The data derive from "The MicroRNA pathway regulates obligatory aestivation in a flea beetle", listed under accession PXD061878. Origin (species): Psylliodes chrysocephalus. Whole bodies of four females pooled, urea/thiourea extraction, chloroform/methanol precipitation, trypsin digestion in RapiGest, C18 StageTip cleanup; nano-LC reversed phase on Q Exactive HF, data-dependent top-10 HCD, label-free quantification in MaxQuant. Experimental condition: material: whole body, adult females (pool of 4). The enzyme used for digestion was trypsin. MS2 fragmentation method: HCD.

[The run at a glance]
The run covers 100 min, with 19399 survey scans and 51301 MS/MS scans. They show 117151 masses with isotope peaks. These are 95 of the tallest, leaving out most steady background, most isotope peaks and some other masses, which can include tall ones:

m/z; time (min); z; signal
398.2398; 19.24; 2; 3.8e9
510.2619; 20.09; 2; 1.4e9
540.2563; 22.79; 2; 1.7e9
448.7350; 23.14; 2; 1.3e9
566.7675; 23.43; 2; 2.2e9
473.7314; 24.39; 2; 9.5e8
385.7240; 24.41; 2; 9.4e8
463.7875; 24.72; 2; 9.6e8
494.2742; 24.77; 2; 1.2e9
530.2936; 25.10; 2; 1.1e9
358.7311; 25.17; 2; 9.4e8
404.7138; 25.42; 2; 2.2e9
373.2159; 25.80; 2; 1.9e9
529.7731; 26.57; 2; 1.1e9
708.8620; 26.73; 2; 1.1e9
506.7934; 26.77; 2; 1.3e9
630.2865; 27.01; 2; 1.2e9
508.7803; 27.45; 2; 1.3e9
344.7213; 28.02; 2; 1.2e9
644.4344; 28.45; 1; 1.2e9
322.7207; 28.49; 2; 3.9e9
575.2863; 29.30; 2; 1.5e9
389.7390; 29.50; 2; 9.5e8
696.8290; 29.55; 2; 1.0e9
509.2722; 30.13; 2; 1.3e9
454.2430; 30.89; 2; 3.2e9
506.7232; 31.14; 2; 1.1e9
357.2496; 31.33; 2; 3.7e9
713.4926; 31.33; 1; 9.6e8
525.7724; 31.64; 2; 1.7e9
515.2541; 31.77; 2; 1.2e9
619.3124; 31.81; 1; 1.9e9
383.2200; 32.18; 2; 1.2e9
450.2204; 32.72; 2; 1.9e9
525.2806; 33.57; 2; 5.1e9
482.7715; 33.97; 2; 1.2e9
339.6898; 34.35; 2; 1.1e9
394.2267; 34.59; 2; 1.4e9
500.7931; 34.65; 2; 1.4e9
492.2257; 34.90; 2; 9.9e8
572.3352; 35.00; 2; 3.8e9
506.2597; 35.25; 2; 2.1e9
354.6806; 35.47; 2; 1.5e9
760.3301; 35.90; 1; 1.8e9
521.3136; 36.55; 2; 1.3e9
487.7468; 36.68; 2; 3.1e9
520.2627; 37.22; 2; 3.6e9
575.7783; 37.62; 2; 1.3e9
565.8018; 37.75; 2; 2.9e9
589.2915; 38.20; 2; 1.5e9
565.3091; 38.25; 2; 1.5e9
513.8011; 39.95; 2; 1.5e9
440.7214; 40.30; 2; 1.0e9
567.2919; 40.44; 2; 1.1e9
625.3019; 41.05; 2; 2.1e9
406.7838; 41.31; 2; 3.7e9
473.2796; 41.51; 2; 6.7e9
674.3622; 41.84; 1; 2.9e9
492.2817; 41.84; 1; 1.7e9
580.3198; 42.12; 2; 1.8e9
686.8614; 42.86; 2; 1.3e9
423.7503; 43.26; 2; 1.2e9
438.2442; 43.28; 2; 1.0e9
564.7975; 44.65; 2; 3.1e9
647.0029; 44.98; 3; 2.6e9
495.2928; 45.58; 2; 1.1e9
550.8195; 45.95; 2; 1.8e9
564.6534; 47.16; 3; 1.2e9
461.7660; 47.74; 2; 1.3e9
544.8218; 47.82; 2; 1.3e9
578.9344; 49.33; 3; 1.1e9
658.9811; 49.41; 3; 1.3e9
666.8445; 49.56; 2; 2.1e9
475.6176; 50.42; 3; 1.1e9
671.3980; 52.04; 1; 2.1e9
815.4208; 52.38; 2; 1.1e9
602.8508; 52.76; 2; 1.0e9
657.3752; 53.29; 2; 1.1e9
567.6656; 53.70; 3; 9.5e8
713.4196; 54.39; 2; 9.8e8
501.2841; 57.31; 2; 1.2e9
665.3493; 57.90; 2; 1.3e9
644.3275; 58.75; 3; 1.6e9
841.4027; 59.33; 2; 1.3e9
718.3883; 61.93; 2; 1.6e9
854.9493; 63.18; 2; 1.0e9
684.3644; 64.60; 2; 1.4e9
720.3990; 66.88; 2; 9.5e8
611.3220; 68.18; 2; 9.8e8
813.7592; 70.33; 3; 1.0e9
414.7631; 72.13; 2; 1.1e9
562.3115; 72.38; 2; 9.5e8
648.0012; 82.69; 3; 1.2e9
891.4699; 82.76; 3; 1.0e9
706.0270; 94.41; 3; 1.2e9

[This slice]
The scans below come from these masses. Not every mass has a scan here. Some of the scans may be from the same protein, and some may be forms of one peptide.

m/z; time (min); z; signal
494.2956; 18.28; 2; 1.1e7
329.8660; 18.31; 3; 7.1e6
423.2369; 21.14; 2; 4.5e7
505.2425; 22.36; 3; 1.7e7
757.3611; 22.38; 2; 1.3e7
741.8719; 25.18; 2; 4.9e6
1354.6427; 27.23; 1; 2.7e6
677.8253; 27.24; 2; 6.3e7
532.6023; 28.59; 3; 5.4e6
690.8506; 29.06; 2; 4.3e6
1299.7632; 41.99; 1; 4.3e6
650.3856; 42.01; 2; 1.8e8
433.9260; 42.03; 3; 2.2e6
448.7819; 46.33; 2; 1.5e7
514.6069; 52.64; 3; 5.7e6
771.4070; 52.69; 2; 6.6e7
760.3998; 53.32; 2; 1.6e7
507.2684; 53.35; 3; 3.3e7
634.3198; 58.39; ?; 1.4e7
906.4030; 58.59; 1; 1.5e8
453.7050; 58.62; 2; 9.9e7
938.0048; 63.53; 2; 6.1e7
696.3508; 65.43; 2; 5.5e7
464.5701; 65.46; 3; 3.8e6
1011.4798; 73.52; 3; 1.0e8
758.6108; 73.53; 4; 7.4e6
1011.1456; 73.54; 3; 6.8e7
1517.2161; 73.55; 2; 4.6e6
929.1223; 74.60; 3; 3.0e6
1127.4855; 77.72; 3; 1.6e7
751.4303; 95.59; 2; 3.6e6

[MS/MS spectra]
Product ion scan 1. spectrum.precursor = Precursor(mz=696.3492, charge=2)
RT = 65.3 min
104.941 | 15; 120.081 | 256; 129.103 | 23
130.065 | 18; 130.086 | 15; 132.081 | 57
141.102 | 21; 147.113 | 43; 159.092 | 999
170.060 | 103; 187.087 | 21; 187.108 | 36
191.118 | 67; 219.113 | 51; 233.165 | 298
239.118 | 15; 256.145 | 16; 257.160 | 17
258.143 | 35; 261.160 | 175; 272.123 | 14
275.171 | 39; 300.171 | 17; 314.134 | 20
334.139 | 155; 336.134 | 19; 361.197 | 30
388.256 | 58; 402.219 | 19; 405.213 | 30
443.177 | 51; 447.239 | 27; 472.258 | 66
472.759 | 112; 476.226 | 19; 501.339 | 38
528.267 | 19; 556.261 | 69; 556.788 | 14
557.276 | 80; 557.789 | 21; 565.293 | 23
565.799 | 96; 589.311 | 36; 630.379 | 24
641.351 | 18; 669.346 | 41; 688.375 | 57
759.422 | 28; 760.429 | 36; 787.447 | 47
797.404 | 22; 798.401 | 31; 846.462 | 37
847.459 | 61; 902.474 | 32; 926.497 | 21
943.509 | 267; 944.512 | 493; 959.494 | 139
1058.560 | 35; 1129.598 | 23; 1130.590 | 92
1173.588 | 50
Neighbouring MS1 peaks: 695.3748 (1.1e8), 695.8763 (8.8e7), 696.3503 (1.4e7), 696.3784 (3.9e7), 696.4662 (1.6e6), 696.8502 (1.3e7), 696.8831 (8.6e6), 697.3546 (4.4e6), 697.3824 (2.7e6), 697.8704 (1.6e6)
Proposed sequence: FADVGDVVIDRW
Confidence: 0.99
Fragment annotation:
120.08	imm F
159.09	imm W
187.09	y1-H2O
191.12	a2
219.11	b2
272.12	DVG internal
334.14	b3
361.20	y2
476.23	y3
589.31	y4
688.38	y5
787.45	y6
902.47	y7
959.49	y8
1058.56	y9
1173.59	y10
Looks chimeric with: FLWPSEELLQK, 2+, precursor 695.38. Ions: y1 147.11, b2 261.16, y2 275.17, y3 388.26, b3 447.24, y4 501.34, y5 630.38, y6 759.42, y7 846.46, y8 943.51

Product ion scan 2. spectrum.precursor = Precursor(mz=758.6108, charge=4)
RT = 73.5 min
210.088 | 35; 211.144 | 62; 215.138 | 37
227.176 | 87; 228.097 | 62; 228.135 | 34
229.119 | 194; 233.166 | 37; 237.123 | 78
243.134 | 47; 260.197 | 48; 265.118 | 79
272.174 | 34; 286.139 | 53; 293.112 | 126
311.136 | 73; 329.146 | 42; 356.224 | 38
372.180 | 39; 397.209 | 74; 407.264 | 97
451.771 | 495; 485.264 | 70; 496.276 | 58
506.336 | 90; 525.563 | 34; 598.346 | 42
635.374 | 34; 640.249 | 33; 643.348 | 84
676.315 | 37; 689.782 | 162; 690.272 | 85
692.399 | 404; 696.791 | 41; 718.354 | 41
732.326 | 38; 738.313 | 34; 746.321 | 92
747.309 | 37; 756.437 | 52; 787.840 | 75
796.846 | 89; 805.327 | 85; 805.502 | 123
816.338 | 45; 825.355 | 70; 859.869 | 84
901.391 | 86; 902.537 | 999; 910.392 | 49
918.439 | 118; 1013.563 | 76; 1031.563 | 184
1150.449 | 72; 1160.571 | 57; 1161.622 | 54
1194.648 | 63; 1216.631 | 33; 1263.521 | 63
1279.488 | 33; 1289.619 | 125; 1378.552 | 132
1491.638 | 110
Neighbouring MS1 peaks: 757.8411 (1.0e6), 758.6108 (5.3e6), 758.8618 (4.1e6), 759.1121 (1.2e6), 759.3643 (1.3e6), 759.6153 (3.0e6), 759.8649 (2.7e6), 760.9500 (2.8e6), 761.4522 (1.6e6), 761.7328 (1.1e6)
Proposed sequence: VEGNDSSFHEFEITGSTYEPIGEVFLK
Confidence: 0.99
Fragment annotation:
211.14	PI internal
215.14	IT internal
229.12	b2
237.12	TY-CO internal
243.13	EI internal
260.20	y2
265.12	TY internal
286.14	b3
293.11	YE internal
397.21	EPIG internal
407.26	y3
451.77	y8 2+
496.28	PIGEV internal
506.34	y4
635.37	y5
643.35	PIGEVF internal
689.78	b12 2+
692.40	y6
746.32	b13 2+
787.84	b14-H2O 2+
796.85	b14 2+
825.36	b15 2+
859.87	b16-H2O 2+
902.54	y8
910.39	b17-H2O 2+
1013.56	y9-H2O
1031.56	y9
1194.65	y10
1378.55	b12
1491.64	b13

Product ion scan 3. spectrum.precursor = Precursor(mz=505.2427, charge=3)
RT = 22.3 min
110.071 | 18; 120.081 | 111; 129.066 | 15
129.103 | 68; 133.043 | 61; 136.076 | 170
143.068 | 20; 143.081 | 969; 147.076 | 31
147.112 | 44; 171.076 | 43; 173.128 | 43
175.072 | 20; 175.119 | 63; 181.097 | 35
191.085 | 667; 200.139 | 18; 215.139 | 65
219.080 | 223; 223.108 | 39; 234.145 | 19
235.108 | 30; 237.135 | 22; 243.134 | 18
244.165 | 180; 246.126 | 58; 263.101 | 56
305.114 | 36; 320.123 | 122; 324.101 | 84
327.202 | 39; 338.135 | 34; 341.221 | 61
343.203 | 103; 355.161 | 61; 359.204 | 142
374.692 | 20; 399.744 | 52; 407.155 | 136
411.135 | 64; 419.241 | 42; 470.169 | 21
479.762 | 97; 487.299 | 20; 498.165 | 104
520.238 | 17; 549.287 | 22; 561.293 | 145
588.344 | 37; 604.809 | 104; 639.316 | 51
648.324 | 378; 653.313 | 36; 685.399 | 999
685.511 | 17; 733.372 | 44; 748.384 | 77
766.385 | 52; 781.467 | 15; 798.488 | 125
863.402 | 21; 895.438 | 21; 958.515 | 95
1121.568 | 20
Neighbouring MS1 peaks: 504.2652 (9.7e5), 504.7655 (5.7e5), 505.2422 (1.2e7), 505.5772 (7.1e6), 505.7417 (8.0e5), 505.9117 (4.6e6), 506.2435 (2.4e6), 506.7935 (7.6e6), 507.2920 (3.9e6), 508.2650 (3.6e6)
Proposed sequence: SMSSYC[Carbamidomethyl]IPTKPSR
Confidence: 0.99
Fragment annotation:
133.04	imm C(cam)
136.08	imm Y
147.08	SS-CO internal
175.07	SS internal
175.12	y1
191.09	a2
219.08	b2
320.12	SSY-H2O internal
324.10	YC[Carbamidomethyl] internal
327.20	PTK internal
338.14	SSY internal
343.20	y6 2+
359.20	y3
399.74	y7 2+
411.14	SYC[Carbamidomethyl] internal
479.76	y8 2+
487.30	y4
498.17	SSYC[Carbamidomethyl] internal
561.29	y9 2+
588.34	y5
604.81	y10 2+
639.32	y11-H2O 2+
648.32	y11 2+
685.40	y6
798.49	y7
958.52	y8
1121.57	y9

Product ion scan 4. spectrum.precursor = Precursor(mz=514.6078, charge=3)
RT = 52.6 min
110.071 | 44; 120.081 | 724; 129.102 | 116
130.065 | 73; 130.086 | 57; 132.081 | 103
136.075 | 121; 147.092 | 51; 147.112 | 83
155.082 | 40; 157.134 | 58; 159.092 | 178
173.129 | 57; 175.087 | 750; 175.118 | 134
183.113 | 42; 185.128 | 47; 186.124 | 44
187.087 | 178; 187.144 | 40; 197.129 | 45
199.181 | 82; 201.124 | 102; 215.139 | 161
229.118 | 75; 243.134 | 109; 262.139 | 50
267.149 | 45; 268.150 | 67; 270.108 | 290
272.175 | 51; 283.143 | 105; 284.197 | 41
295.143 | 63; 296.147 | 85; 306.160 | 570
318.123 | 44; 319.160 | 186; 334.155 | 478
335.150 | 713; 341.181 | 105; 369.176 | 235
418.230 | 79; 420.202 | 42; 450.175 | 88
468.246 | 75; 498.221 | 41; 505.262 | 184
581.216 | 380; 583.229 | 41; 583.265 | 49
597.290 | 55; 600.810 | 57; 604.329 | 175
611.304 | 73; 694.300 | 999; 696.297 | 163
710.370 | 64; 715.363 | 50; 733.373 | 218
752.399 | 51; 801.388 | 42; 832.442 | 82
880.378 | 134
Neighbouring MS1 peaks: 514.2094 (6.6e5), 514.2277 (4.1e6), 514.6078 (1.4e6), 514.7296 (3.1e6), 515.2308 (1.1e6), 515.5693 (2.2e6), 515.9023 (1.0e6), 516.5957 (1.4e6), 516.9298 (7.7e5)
Proposed sequence: EIVPGDVVEVSVGDK
Confidence: 0.99
Fragment annotation:
129.10	y1-H2O
130.09	y1-NH3
147.11	y1
215.14	a2
243.13	b2
262.14	y2
319.16	y3
418.23	y4
505.26	y5
600.81	y12 2+
604.33	y6
611.30	b6
710.37	b7
715.36	y7-H2O
733.37	y7
832.44	y8
Looks chimeric with: FWLMDC[Carbamidomethyl]R, 2+, precursor 514.23. Ions: y1 175.12, b2 334.16, y2 335.15, y3 450.18, y4 581.22, y5 694.30, y6 880.38

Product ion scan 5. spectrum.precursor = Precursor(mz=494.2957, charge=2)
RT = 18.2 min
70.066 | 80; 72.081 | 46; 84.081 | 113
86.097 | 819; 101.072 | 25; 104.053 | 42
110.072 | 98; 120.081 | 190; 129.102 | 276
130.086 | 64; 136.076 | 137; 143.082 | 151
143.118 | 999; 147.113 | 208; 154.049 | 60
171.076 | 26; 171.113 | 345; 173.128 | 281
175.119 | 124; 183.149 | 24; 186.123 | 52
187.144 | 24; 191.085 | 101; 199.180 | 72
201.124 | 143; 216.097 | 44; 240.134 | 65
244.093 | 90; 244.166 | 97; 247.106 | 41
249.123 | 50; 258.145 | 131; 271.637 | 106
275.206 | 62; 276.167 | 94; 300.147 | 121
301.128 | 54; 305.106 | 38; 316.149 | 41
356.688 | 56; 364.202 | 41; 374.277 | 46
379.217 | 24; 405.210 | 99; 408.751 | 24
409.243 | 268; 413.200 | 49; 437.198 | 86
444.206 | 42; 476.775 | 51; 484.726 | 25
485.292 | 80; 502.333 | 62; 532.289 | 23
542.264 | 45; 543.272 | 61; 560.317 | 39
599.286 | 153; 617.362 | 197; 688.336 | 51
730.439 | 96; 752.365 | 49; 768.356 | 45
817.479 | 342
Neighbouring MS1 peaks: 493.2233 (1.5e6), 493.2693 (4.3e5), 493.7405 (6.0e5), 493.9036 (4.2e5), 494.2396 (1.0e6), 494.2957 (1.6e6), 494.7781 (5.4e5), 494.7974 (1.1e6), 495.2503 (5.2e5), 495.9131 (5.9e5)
Proposed sequence: GLSIDQVKK
Confidence: 0.99
Fragment annotation:
72.08	imm V
84.08	imm K-NH3
86.10	imm L/I
101.07	imm Q
129.10	y1-H2O
130.09	y1-NH3
143.12	a2
147.11	y1
171.11	b2
173.13	LS-CO internal
201.12	LS internal
216.10	DQ-CO internal
240.13	b3-H2O
244.09	DQ internal
258.15	b3
275.21	y2
316.15	SID internal
374.28	y3
409.24	y7 2+
444.21	SIDQ internal
485.29	parent-H2O 2+
502.33	y4
617.36	y5
730.44	y6
817.48	y7

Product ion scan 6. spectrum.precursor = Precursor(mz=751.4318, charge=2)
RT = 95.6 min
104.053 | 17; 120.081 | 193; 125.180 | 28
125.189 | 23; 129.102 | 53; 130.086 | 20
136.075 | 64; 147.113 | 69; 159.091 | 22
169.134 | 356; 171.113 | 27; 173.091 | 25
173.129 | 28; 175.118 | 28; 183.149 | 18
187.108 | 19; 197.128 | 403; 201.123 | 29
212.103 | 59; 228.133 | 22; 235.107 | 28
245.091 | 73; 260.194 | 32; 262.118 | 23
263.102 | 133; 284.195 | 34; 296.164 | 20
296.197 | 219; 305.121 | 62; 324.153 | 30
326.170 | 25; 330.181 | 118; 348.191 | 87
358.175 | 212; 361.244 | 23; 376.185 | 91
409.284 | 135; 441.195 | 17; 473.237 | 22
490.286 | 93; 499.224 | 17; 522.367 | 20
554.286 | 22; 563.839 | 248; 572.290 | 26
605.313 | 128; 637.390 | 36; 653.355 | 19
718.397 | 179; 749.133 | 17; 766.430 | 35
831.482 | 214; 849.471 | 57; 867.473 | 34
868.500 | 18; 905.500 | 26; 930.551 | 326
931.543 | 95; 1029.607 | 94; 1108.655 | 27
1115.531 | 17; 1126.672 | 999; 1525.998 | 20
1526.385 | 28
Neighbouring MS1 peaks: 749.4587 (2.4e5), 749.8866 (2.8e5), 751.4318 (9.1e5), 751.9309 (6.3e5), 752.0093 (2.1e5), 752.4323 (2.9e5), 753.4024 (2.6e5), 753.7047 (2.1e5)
Proposed sequence: FS[Formyl]IPVVLLDETLK
Confidence: 0.75
Runners-up: [Formyl]-FSIPVVLLDETLK (0.15)
Same sequence; the site is what is uncertain.
Fragment annotation under the best match:
120.08	imm F
129.10	y1-H2O
130.09	y1-NH3
147.11	y1
169.13	PV-CO internal
197.13	PV internal
235.11	a2
245.09	b2-H2O
260.19	y2
263.10	b2
296.20	PVV internal
326.17	S[Formyl]IP internal
348.19	a3
358.18	b3-H2O
361.24	y3
376.19	b3
473.24	b4
490.29	y4
522.37	PVVLL internal
563.84	y10 2+
605.31	y5
637.39	PVVLLD internal
718.40	y6
831.48	y7
930.55	y8
1029.61	y9
1108.66	y10-H2O
1126.67	y10

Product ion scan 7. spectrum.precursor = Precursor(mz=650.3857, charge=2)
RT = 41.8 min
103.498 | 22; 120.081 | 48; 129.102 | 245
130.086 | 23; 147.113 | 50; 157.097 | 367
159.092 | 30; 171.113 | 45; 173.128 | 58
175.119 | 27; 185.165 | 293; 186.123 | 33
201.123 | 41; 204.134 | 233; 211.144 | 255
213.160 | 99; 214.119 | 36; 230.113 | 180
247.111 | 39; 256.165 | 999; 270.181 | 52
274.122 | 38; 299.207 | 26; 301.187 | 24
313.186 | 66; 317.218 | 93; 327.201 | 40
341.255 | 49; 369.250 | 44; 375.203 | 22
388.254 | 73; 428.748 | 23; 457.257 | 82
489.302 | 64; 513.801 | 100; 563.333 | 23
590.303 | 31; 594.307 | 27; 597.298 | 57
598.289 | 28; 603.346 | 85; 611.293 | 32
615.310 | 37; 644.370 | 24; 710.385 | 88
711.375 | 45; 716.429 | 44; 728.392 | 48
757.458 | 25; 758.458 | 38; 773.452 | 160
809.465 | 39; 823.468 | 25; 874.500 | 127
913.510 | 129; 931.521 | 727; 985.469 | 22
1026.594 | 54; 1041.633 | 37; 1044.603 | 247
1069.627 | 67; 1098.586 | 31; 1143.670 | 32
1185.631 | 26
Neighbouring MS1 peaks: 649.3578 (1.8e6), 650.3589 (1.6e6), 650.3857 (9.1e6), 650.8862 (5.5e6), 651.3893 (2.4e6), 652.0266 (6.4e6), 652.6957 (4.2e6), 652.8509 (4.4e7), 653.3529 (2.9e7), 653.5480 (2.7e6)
Proposed sequence: GVVIGTGLNTAIGK
Confidence: 0.99
Fragment annotation:
129.10	a2
130.09	y1-NH3
147.11	y1
157.10	b2
171.11	IG internal
185.17	VI-CO internal
186.12	y2-H2O
204.13	y2
213.16	VI internal
256.17	b3
270.18	VIG internal
299.21	y3-H2O
317.22	y3
341.26	a4
369.25	b4
388.25	y4
428.75	y9-H2O 2+
457.26	y10-H2O 2+
489.30	y5
513.80	y11-H2O 2+
563.33	y12-H2O 2+
603.35	y6
716.43	y7
773.45	y8
874.50	y9
913.51	y10-H2O
931.52	y10
1026.59	y11-H2O
1044.60	y11
1143.67	y12

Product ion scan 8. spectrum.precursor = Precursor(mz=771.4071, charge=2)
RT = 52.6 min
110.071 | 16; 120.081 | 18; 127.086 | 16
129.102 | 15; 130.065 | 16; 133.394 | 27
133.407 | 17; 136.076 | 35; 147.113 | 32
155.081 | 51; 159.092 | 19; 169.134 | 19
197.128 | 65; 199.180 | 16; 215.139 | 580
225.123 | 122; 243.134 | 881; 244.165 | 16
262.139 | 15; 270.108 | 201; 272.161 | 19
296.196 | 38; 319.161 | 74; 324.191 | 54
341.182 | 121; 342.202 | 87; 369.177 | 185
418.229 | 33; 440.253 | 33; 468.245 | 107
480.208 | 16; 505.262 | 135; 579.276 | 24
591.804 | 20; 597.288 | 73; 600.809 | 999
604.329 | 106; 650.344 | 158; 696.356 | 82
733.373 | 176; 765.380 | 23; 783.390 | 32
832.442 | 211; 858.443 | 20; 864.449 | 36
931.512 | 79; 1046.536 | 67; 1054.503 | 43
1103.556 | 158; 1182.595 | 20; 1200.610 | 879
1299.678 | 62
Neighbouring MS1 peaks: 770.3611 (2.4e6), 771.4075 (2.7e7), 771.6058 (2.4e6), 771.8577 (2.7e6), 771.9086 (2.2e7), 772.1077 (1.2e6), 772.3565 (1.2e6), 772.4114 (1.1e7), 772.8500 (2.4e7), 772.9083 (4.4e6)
The same neutral mass as scan 4, in a different charge state and at about the same time. The peaks in common include scan 4's y2, y3, y4, y5, y6, y7, y8 and y12 2+.
Proposed sequence: EIVPGDVVEVSVGDK
Confidence: 0.99
Fragment annotation:
127.09	PG-CO internal
129.10	y1-H2O
147.11	y1
155.08	PG internal
169.13	VP-CO internal
197.13	VP internal
215.14	a2
225.12	b2-H2O
243.13	b2
262.14	y2
270.11	PGD internal
319.16	y3
324.19	b3-H2O
342.20	b3
369.18	VPGD internal
418.23	y4
468.25	PGDVV internal
505.26	y5
591.80	y12-H2O 2+
597.29	PGDVVE internal
600.81	y12 2+
604.33	y6
650.34	y13 2+
733.37	y7
832.44	y8
931.51	y9
1046.54	y10
1103.56	y11
1182.60	y12-H2O
1200.61	y12
1299.68	y13

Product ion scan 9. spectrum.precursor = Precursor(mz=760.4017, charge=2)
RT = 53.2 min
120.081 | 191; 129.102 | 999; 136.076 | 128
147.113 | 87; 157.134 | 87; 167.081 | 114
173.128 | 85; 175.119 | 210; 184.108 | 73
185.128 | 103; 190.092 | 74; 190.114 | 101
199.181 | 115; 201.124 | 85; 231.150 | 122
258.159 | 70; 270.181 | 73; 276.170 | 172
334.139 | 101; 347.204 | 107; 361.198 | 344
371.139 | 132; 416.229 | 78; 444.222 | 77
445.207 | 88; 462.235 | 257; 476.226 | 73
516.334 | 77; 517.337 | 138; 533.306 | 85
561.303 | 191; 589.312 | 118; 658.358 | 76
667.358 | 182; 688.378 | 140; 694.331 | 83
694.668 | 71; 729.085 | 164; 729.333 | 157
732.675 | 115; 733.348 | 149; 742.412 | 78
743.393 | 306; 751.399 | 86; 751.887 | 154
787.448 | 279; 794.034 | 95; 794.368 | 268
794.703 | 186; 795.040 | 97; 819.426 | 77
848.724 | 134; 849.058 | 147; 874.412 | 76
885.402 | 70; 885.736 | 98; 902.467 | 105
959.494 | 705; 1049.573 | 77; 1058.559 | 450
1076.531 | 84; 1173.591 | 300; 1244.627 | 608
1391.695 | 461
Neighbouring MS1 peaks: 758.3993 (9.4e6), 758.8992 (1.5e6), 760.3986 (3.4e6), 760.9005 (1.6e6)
Against scan 1, this peptide measures about 128.11 Da heavier. The peaks in common include that scan's y3, y4, y5, y6, y7, y8, y9 and y10. Shifted by that mass: scan 1's b3 to 462.24 (b4 here).
Proposed sequence: KFADVGDVVIDRW
Confidence: 0.99
Fragment annotation:
120.08	imm F
258.16	b2-H2O
276.17	b2
334.14	FAD internal
347.20	b3
361.20	y2
444.22	b4-H2O
445.21	b4-NH3
462.24	b4
476.23	y3
533.31	a5
561.30	b5
589.31	y4
658.36	b12 2+
688.38	y5
733.35	b7
751.40	parent-H2O 2+
751.89	parent-NH3 2+
787.45	y6
902.47	y7
959.49	y8
1058.56	y9
1173.59	y10
1244.63	y11
1391.70	y12

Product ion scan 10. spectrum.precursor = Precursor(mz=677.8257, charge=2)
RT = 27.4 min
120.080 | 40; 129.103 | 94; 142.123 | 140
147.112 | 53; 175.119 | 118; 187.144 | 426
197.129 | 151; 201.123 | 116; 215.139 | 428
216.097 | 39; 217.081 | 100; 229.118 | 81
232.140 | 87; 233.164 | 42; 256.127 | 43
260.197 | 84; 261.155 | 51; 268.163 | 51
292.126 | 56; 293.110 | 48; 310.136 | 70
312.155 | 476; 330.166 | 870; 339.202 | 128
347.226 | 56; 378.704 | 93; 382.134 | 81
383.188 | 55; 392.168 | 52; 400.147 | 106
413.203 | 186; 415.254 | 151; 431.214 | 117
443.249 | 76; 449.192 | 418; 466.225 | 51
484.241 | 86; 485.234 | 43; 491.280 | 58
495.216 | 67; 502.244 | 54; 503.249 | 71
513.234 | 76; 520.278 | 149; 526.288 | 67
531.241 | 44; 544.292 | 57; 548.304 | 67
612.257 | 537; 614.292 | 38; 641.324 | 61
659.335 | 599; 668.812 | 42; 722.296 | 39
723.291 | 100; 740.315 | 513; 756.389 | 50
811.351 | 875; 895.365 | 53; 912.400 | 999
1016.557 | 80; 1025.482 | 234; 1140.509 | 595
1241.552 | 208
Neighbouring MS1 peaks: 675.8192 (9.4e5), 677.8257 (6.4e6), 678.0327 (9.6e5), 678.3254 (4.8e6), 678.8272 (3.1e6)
Proposed sequence: ITDLTAQYGC[Carbamidomethyl]GR
Confidence: 0.99
Fragment annotation:
175.12	y1
187.14	a2
197.13	b2-H2O
201.12	DL-CO internal
215.14	b2
217.08	TD internal
229.12	DL internal
232.14	y2
292.13	QY internal
312.16	b3-H2O
330.17	b3
392.17	y3
415.25	a4
431.21	TDLT internal
443.25	b4
449.19	y4
526.29	b5-H2O
544.29	b5
612.26	y5
668.81	parent-H2O 2+
723.29	y6-NH3
740.32	y6
811.35	y7
895.37	y8-NH3
912.40	y8
1025.48	y9
1140.51	y10
1241.55	y11

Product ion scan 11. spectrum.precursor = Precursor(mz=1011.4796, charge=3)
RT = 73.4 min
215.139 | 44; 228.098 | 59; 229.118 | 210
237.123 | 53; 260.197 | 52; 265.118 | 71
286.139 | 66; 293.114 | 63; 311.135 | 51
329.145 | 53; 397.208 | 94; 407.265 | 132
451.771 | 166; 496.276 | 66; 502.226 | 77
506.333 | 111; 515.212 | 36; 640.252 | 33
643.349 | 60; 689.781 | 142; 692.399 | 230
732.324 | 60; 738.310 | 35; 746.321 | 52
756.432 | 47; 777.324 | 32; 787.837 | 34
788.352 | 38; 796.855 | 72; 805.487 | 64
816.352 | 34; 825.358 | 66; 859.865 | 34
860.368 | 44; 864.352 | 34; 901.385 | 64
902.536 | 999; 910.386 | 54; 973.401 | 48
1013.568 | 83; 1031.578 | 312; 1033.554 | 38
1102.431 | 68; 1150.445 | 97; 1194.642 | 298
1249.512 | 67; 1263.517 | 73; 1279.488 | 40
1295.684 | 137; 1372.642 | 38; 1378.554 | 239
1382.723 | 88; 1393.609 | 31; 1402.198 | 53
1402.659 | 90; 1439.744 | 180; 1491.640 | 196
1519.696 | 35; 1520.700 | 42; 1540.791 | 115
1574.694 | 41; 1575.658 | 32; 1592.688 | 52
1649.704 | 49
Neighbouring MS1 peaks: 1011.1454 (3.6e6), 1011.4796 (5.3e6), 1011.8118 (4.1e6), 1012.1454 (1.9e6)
Proposed sequence: VEGNDSSFHEFEITGSTYEPIGEVFLK via the M+1 peak
Confidence: 0.99
Fragment annotation:
215.14	IT internal
229.12	b2
237.12	TY-CO internal
260.20	y2
265.12	TY internal
286.14	b3
293.11	YE internal
397.21	EPIG internal
407.27	y3
451.77	y8 2+
496.28	PIGEV internal
506.33	y4
515.21	b5
643.35	PIGEVF internal
689.78	b12 2+
692.40	y6
746.32	b13 2+
787.84	b14-H2O 2+
796.86	b14 2+
805.49	y7
816.35	b15-H2O 2+
825.36	b15 2+
859.87	b16-H2O 2+
860.37	b16-NH3 2+
902.54	y8
910.39	b17-H2O 2+
973.40	b9
1013.57	y9-H2O
1031.58	y9
1194.64	y10
1249.51	b11
1295.68	y11
1378.55	b12
1382.72	y12
1439.74	y13
1491.64	b13
1540.79	y14
1575.66	b14-NH3
1592.69	b14
1649.70	b15

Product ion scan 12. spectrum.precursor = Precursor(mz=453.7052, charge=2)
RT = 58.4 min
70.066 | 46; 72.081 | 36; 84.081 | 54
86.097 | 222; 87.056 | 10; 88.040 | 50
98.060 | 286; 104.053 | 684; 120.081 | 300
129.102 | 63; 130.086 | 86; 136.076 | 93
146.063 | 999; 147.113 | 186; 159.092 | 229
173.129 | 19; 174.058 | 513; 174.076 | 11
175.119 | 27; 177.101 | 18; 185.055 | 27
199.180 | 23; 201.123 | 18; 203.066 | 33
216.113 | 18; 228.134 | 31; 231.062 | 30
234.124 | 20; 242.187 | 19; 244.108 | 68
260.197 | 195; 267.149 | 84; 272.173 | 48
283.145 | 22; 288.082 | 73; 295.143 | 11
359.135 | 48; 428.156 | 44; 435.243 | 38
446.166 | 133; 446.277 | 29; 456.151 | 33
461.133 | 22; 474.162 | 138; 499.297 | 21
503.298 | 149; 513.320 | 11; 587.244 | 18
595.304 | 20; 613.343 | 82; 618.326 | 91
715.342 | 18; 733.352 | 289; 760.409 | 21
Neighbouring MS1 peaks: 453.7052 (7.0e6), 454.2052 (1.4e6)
Proposed sequence: [Acetyl]-MDDGWIK
Confidence: 0.99
Fragment annotation:
84.08	imm K-NH3
86.10	imm L/I
88.04	imm D
104.05	imm M
129.10	y1-H2O
130.09	y1-NH3
146.06	a1
147.11	y1
159.09	imm W
174.06	b1
203.07	DD-CO internal
216.11	GW-CO internal
231.06	DD internal
242.19	y2-H2O
244.11	GW internal
260.20	y2
288.08	DDG internal
359.14	DGW internal
446.28	y3
461.13	b4
474.16	DDGW internal
503.30	y4
618.33	y5
715.34	y6-H2O
733.35	y6

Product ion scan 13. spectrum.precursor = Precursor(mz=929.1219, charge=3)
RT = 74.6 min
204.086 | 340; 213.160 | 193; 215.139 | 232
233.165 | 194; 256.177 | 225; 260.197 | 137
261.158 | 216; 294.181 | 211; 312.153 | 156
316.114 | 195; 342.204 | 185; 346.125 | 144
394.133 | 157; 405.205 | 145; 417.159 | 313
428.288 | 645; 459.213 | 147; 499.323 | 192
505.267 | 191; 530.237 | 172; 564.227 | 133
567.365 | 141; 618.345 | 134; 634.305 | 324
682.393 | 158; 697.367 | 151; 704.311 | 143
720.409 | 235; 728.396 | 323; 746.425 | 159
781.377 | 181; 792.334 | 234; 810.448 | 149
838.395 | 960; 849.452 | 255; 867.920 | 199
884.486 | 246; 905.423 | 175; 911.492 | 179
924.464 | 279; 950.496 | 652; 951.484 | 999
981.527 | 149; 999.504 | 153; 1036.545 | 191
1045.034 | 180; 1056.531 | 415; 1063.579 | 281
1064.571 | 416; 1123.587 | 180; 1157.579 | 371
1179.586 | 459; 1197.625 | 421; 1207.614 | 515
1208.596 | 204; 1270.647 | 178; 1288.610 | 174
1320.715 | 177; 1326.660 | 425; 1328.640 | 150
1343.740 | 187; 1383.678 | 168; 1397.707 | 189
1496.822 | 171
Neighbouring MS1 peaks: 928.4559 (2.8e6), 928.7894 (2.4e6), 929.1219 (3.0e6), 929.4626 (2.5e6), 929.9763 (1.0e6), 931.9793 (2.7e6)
Proposed sequence: IVEYLQSM[Oxidation]NEISAMTGDGVNDAPALK via the M+3 peak
Confidence: 0.80
Runners-up: IVEYLQSMNEISAM[Oxidation]TGDGVNDAPALK via the M+3 peak (0.15)
Same sequence; the site is what is uncertain.
Fragment annotation under the best match:
213.16	b2
260.20	y2
342.20	b3
428.29	y4
499.32	y5
505.27	b4
618.35	b5
728.40	y7
810.45	y8-NH3
884.49	y9
999.50	y10
1056.53	y11
1157.58	y12
1288.61	y13

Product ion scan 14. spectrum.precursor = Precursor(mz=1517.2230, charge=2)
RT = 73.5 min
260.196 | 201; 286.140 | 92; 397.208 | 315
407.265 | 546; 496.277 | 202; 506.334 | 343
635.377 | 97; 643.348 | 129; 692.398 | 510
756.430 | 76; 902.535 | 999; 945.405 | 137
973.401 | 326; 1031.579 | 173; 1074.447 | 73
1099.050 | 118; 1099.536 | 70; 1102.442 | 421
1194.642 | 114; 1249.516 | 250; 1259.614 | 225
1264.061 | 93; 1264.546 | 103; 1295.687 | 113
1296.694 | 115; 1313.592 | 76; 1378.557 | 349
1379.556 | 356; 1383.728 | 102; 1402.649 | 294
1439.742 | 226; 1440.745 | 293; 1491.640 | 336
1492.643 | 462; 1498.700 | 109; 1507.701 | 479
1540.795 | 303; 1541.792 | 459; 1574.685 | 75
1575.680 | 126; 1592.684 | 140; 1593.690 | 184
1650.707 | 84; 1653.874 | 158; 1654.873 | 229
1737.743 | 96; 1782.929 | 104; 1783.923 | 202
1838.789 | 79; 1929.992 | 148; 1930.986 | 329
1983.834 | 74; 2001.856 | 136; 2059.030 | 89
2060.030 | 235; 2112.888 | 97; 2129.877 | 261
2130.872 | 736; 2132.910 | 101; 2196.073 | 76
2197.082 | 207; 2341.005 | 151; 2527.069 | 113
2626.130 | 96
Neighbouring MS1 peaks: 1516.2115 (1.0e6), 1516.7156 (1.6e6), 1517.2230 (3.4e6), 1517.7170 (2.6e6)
Proposed sequence: VEGNDSSFHEFEITGSTYEPIGEVFLK via the M+2 peak
Confidence: 0.99
Fragment annotation:
260.20	y2
286.14	b3
397.21	EPIG internal
407.27	y3
496.28	PIGEV internal
506.33	y4
635.38	y5
643.35	PIGEVF internal
692.40	y6
902.54	y8
945.41	a9
973.40	b9
1031.58	y9
1074.45	a10
1102.44	b10
1194.64	y10
1249.52	b11
1295.69	y11
1296.69	y11 iso1
1378.56	b12
1379.56	b12 iso1
1439.74	y13
1440.75	y13 iso1
1491.64	b13
1492.64	b13 iso1
1507.70	parent-NH3 2+
1540.80	y14
1541.79	y14 iso1
1574.69	b14-H2O
1575.68	b14-H2O iso1
1592.68	b14
1593.69	b14 iso1
1653.87	y15
1654.87	y15 iso1
1782.93	y16
1783.92	y16 iso1
1929.99	y17
1930.99	y17 iso1
1983.83	b18-NH3
2059.03	y18
2060.03	y18 iso1
2129.88	b19
2130.87	b19 iso1
2196.07	y19
2197.08	y19 iso1

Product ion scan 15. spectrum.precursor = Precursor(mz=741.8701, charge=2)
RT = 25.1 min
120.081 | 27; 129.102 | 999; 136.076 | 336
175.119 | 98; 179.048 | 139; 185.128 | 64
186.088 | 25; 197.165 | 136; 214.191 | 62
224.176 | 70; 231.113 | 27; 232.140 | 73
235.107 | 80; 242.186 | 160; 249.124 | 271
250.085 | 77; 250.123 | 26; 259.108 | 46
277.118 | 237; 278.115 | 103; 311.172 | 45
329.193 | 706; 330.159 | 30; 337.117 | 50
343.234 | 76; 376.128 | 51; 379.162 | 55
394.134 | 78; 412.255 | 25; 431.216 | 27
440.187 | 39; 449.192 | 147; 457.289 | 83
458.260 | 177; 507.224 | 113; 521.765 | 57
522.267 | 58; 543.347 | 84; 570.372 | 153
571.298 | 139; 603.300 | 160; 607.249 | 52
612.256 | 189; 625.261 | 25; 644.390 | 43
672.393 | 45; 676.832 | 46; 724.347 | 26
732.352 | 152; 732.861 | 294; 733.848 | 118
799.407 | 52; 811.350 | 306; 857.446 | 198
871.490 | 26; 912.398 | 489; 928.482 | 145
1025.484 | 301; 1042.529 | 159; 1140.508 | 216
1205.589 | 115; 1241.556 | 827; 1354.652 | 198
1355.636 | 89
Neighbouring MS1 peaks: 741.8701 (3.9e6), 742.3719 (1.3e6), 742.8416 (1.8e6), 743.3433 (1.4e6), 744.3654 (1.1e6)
Relative to scan 10, this peptide measures about 128.09 Da heavier. The peaks in common include that scan's y2, y4, y5, y7, y8, y9, y10 and y11. Shifted by that mass: that scan's b2 to 343.23 (b3 here), b3 to 458.26 (b4 here), b5 to 672.39 (b6 here).
Proposed sequence: KITDLTAQYGC[Carbamidomethyl]GR
Confidence: 0.99
Fragment annotation:
136.08	imm Y
175.12	y1
214.19	a2
224.18	b2-H2O
232.14	y2
242.19	b2
343.23	b3
431.22	TDLT internal
449.19	y4
458.26	b4
612.26	y5
672.39	b6
732.86	parent-H2O 2+
811.35	y7
871.49	b8
912.40	y8
1025.48	y9
1140.51	y10
1241.56	y11
1354.65	y12

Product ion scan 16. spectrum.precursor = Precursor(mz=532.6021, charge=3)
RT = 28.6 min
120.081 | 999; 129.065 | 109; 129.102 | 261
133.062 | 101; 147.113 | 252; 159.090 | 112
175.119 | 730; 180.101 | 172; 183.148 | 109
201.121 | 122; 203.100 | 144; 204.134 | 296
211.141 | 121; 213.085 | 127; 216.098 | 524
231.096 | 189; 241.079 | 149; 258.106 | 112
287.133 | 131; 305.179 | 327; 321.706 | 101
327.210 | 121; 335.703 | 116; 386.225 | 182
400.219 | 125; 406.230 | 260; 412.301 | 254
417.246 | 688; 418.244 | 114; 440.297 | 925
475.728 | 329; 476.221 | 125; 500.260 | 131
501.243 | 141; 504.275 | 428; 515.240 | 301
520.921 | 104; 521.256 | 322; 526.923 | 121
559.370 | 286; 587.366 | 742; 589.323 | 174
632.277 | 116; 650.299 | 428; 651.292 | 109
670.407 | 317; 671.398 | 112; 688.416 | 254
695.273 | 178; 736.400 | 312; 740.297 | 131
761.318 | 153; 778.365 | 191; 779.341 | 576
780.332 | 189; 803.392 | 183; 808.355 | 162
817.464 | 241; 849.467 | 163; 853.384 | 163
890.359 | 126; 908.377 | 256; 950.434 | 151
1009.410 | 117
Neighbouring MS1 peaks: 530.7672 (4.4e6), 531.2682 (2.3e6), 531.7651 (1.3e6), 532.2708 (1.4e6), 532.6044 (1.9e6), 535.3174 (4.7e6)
Proposed sequence: RIGIFTEEEDTTGK
Confidence: 0.99
Fragment annotation:
120.08	imm F
129.10	y1-H2O
147.11	y1
203.10	TT internal
204.13	y2
213.09	TE-H2O internal
231.10	TE internal
305.18	y3
327.21	b3
335.70	b6-H2O 2+
406.23	y4
412.30	a4
440.30	b4
521.26	y5
526.92	parent-NH3 3+
559.37	a5
587.37	b5
650.30	y6
670.41	b6-H2O
688.42	b6
779.34	y7
817.46	b7
908.38	y8

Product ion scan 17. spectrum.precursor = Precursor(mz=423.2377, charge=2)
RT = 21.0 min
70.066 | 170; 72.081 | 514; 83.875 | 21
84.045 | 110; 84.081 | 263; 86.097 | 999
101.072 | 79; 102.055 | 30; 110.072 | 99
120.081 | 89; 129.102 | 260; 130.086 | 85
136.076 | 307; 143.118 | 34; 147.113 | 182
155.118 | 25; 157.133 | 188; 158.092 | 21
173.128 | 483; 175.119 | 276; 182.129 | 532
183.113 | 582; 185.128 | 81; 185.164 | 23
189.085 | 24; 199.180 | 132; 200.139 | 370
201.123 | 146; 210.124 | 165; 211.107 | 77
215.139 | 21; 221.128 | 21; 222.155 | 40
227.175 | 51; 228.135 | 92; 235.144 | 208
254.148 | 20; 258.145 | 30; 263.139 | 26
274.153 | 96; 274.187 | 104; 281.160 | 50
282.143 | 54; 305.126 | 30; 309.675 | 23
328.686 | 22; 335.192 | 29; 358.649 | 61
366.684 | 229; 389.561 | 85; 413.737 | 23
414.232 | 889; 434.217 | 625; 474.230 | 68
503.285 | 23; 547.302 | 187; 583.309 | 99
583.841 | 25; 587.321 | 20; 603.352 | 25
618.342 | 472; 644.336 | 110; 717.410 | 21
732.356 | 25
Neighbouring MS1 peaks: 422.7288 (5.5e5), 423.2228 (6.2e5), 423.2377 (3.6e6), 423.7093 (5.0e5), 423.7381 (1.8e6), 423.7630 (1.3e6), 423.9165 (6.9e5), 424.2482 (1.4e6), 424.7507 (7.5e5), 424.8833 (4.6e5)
Proposed sequence: QVAIC[Carbamidomethyl]VR
Confidence: 0.99
Fragment annotation:
72.08	imm V
84.05	imm Q-NH3
86.10	imm L/I
101.07	a1
157.13	AI-CO internal
158.09	y1-NH3
175.12	y1
185.13	AI internal
200.14	a2
210.12	b2-H2O
211.11	b2-NH3
228.14	b2
274.15	y4 2+
274.19	y2
281.16	b3-H2O
282.14	b3-NH3
309.68	y5 2+
414.23	parent-H2O 2+
434.22	y3
547.30	y4
618.34	y5
717.41	y6

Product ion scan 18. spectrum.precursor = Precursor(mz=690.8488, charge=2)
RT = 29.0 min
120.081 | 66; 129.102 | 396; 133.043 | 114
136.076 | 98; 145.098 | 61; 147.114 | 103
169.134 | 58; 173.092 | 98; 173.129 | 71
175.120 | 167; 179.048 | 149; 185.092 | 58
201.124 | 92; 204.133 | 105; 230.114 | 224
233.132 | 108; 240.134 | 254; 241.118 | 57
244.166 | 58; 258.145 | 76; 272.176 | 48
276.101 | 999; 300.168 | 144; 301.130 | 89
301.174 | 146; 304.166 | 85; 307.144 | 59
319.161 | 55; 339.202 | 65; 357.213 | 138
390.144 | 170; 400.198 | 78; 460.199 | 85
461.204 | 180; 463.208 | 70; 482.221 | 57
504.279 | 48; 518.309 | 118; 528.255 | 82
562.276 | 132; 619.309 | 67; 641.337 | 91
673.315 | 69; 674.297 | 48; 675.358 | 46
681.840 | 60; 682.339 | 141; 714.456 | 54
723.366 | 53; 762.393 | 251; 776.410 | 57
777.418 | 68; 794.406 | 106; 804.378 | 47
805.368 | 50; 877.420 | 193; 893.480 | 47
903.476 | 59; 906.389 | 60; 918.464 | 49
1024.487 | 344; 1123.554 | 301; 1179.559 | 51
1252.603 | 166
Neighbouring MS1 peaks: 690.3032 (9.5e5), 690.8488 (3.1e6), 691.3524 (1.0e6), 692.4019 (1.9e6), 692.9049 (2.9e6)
Proposed sequence: KEVFDSIVQC[Carbamidomethyl]R
Confidence: 0.99
Fragment annotation:
120.08	imm F
133.04	imm C(cam)
175.12	y1
240.13	b2-H2O
241.12	b2-NH3
258.15	b2
339.20	b3-H2O
357.21	b3
463.21	y3
504.28	b4
562.28	y4
619.31	b5
675.36	y5
681.84	parent-H2O 2+
682.34	parent-NH3 2+
762.39	y6
877.42	y7
1024.49	y8
1123.55	y9
1252.60	y10

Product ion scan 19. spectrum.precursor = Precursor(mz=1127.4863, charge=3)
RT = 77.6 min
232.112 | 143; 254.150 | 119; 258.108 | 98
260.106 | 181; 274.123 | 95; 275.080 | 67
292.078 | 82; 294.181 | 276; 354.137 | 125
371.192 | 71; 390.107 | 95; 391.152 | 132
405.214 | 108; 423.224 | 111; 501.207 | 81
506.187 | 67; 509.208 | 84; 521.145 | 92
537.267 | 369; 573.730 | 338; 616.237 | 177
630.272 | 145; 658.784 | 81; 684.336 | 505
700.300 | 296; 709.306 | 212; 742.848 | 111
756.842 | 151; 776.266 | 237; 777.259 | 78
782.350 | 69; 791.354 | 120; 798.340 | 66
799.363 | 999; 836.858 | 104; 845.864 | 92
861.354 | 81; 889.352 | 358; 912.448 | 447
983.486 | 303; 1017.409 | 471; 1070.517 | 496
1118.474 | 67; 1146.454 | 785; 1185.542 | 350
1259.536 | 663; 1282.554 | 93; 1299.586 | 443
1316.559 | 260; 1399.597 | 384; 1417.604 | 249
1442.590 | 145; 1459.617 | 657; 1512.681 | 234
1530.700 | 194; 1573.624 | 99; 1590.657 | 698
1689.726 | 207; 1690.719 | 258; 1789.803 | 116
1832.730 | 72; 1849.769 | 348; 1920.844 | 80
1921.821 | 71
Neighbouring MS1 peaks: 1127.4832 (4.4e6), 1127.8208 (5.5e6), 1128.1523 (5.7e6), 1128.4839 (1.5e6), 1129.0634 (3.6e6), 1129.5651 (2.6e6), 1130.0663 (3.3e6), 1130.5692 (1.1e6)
Proposed sequence: SHEFDC[Carbamidomethyl]LQELGTIC[Carbamidomethyl]VMC[Carbamidomethyl]NDSAIDFNEFK via the M+1 peak
Confidence: 0.99
Fragment annotation:
232.11	C[Carbamidomethyl]V-CO internal
258.11	QE internal
260.11	C[Carbamidomethyl]V internal
274.12	C[Carbamidomethyl]L internal
275.08	C[Carbamidomethyl]N internal
292.08	MC[Carbamidomethyl] internal
294.18	y2
354.14	b3
371.19	LQE internal
390.11	C[Carbamidomethyl]ND internal
405.21	y3-H2O
423.22	y3
501.21	b4
506.19	DFNE internal
509.21	b8 2+
521.15	MC[Carbamidomethyl]ND internal
537.27	y4
573.73	b9 2+
616.24	b5
630.27	b10 2+
658.78	b11 2+
684.34	y5
700.30	b12-H2O 2+
709.31	b12 2+
756.84	b13-H2O 2+
776.27	b6
799.36	y6
836.86	b14-H2O 2+
845.86	b14 2+
861.35	a7
889.35	b7
912.45	y7
983.49	y8
1017.41	b8
1070.52	y9
1146.45	b9
1185.54	y10
1259.54	b10
1282.55	y11-NH3
1299.59	y11
1316.56	b11
1399.60	b12-H2O
1417.60	b12
1442.59	y12-NH3
1459.62	y12
1512.68	b13-H2O
1530.70	b13
1573.62	y13-NH3
1590.66	y13
1689.73	y14
1690.72	b14
1789.80	b15
1832.73	y15-NH3
1849.77	y15
1920.84	b16

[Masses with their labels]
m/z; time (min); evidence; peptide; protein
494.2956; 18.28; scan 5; GLSIDQVKK; Calcium-transporting ATPase (A0A9P0DBF1)
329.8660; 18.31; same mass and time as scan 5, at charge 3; GLSIDQVKK; Calcium-transporting ATPase (A0A9P0DBF1)
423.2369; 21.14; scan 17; QVAIC[Carbamidomethyl]VR; Calcium-transporting ATPase (A0A9P0DBF1)
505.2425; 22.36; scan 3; SMSSYC[Carbamidomethyl]IPTKPSR; Calcium-transporting ATPase (A0A9P0DBF1)
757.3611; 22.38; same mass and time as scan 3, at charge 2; SMSSYC[Carbamidomethyl]IPTKPSR; Calcium-transporting ATPase (A0A9P0DBF1)
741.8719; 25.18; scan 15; KITDLTAQYGC[Carbamidomethyl]GR; Calcium-transporting ATPase (A0A9P0DBF1)
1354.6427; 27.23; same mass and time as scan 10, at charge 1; ITDLTAQYGC[Carbamidomethyl]GR; Calcium-transporting ATPase (A0A9P0DBF1)
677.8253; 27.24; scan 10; ITDLTAQYGC[Carbamidomethyl]GR; Calcium-transporting ATPase (A0A9P0DBF1)
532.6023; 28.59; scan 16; RIGIFTEEEDTTGK; Calcium-transporting ATPase (A0A9P0DBF1)
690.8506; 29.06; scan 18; KEVFDSIVQC[Carbamidomethyl]R; Calcium-transporting ATPase (A0A9P0DBF1)
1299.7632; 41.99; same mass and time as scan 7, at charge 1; GVVIGTGLNTAIGK; Calcium-transporting ATPase (A0A9P0DBF1)
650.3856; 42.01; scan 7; GVVIGTGLNTAIGK; Calcium-transporting ATPase (A0A9P0DBF1)
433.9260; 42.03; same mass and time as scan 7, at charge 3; GVVIGTGLNTAIGK; Calcium-transporting ATPase (A0A9P0DBF1)
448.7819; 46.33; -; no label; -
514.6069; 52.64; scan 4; EIVPGDVVEVSVGDK; Calcium-transporting ATPase (A0A9P0DBF1)
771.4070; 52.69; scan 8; EIVPGDVVEVSVGDK; Calcium-transporting ATPase (A0A9P0DBF1)
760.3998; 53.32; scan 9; KFADVGDVVIDRW; Calcium-transporting ATPase (A0A9P0DBF1)
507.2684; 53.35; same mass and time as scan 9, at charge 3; KFADVGDVVIDRW; Calcium-transporting ATPase (A0A9P0DBF1)
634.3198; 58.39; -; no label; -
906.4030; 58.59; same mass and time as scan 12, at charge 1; [Acetyl]-MDDGWIK; Calcium-transporting ATPase (A0A9P0DBF1)
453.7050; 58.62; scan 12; [Acetyl]-MDDGWIK; Calcium-transporting ATPase (A0A9P0DBF1)
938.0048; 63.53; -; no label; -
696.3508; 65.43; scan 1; FADVGDVVIDRW; Calcium-transporting ATPase (A0A9P0DBF1)
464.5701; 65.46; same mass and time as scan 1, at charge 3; FADVGDVVIDRW; Calcium-transporting ATPase (A0A9P0DBF1)
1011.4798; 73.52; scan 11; VEGNDSSFHEFEITGSTYEPIGEVFLK via the M+1 peak; Calcium-transporting ATPase (A0A9P0DBF1)
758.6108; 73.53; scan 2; VEGNDSSFHEFEITGSTYEPIGEVFLK; Calcium-transporting ATPase (A0A9P0DBF1)
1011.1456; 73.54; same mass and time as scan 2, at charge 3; VEGNDSSFHEFEITGSTYEPIGEVFLK; Calcium-transporting ATPase (A0A9P0DBF1)
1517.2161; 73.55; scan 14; VEGNDSSFHEFEITGSTYEPIGEVFLK via the M+2 peak; Calcium-transporting ATPase (A0A9P0DBF1)
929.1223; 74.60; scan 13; IVEYLQSM[Oxidation]NEISAMTGDGVNDAPALK via the M+3 peak (site uncertain); Calcium-transporting ATPase (A0A9P0DBF1)
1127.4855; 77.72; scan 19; SHEFDC[Carbamidomethyl]LQELGTIC[Carbamidomethyl]VMC[Carbamidomethyl]NDSAIDFNEFK via the M+1 peak; Calcium-transporting ATPase (A0A9P0DBF1)
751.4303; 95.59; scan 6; FS[Formyl]IPVVLLDETLK (site uncertain); Calcium-transporting ATPase (A0A9P0DBF1)

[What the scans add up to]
- Scans 1, 2, 3, 4, 5, 6, 7, 8, 9, 10, 11, 12, 13, 14, 15, 16, 17, 18 and 19: 16 peptides of Calcium-transporting ATPase (PSYICH_LOCUS15424, A0A9P0DBF1). These scans cover residues 1-7, 23-31, 144-158, 221-234, 372-398, 404-431, 465-471, 492-504, 543-555, 604-614, 637-650, 686-711, 972-984 and 989-1001 of its 1001 residues.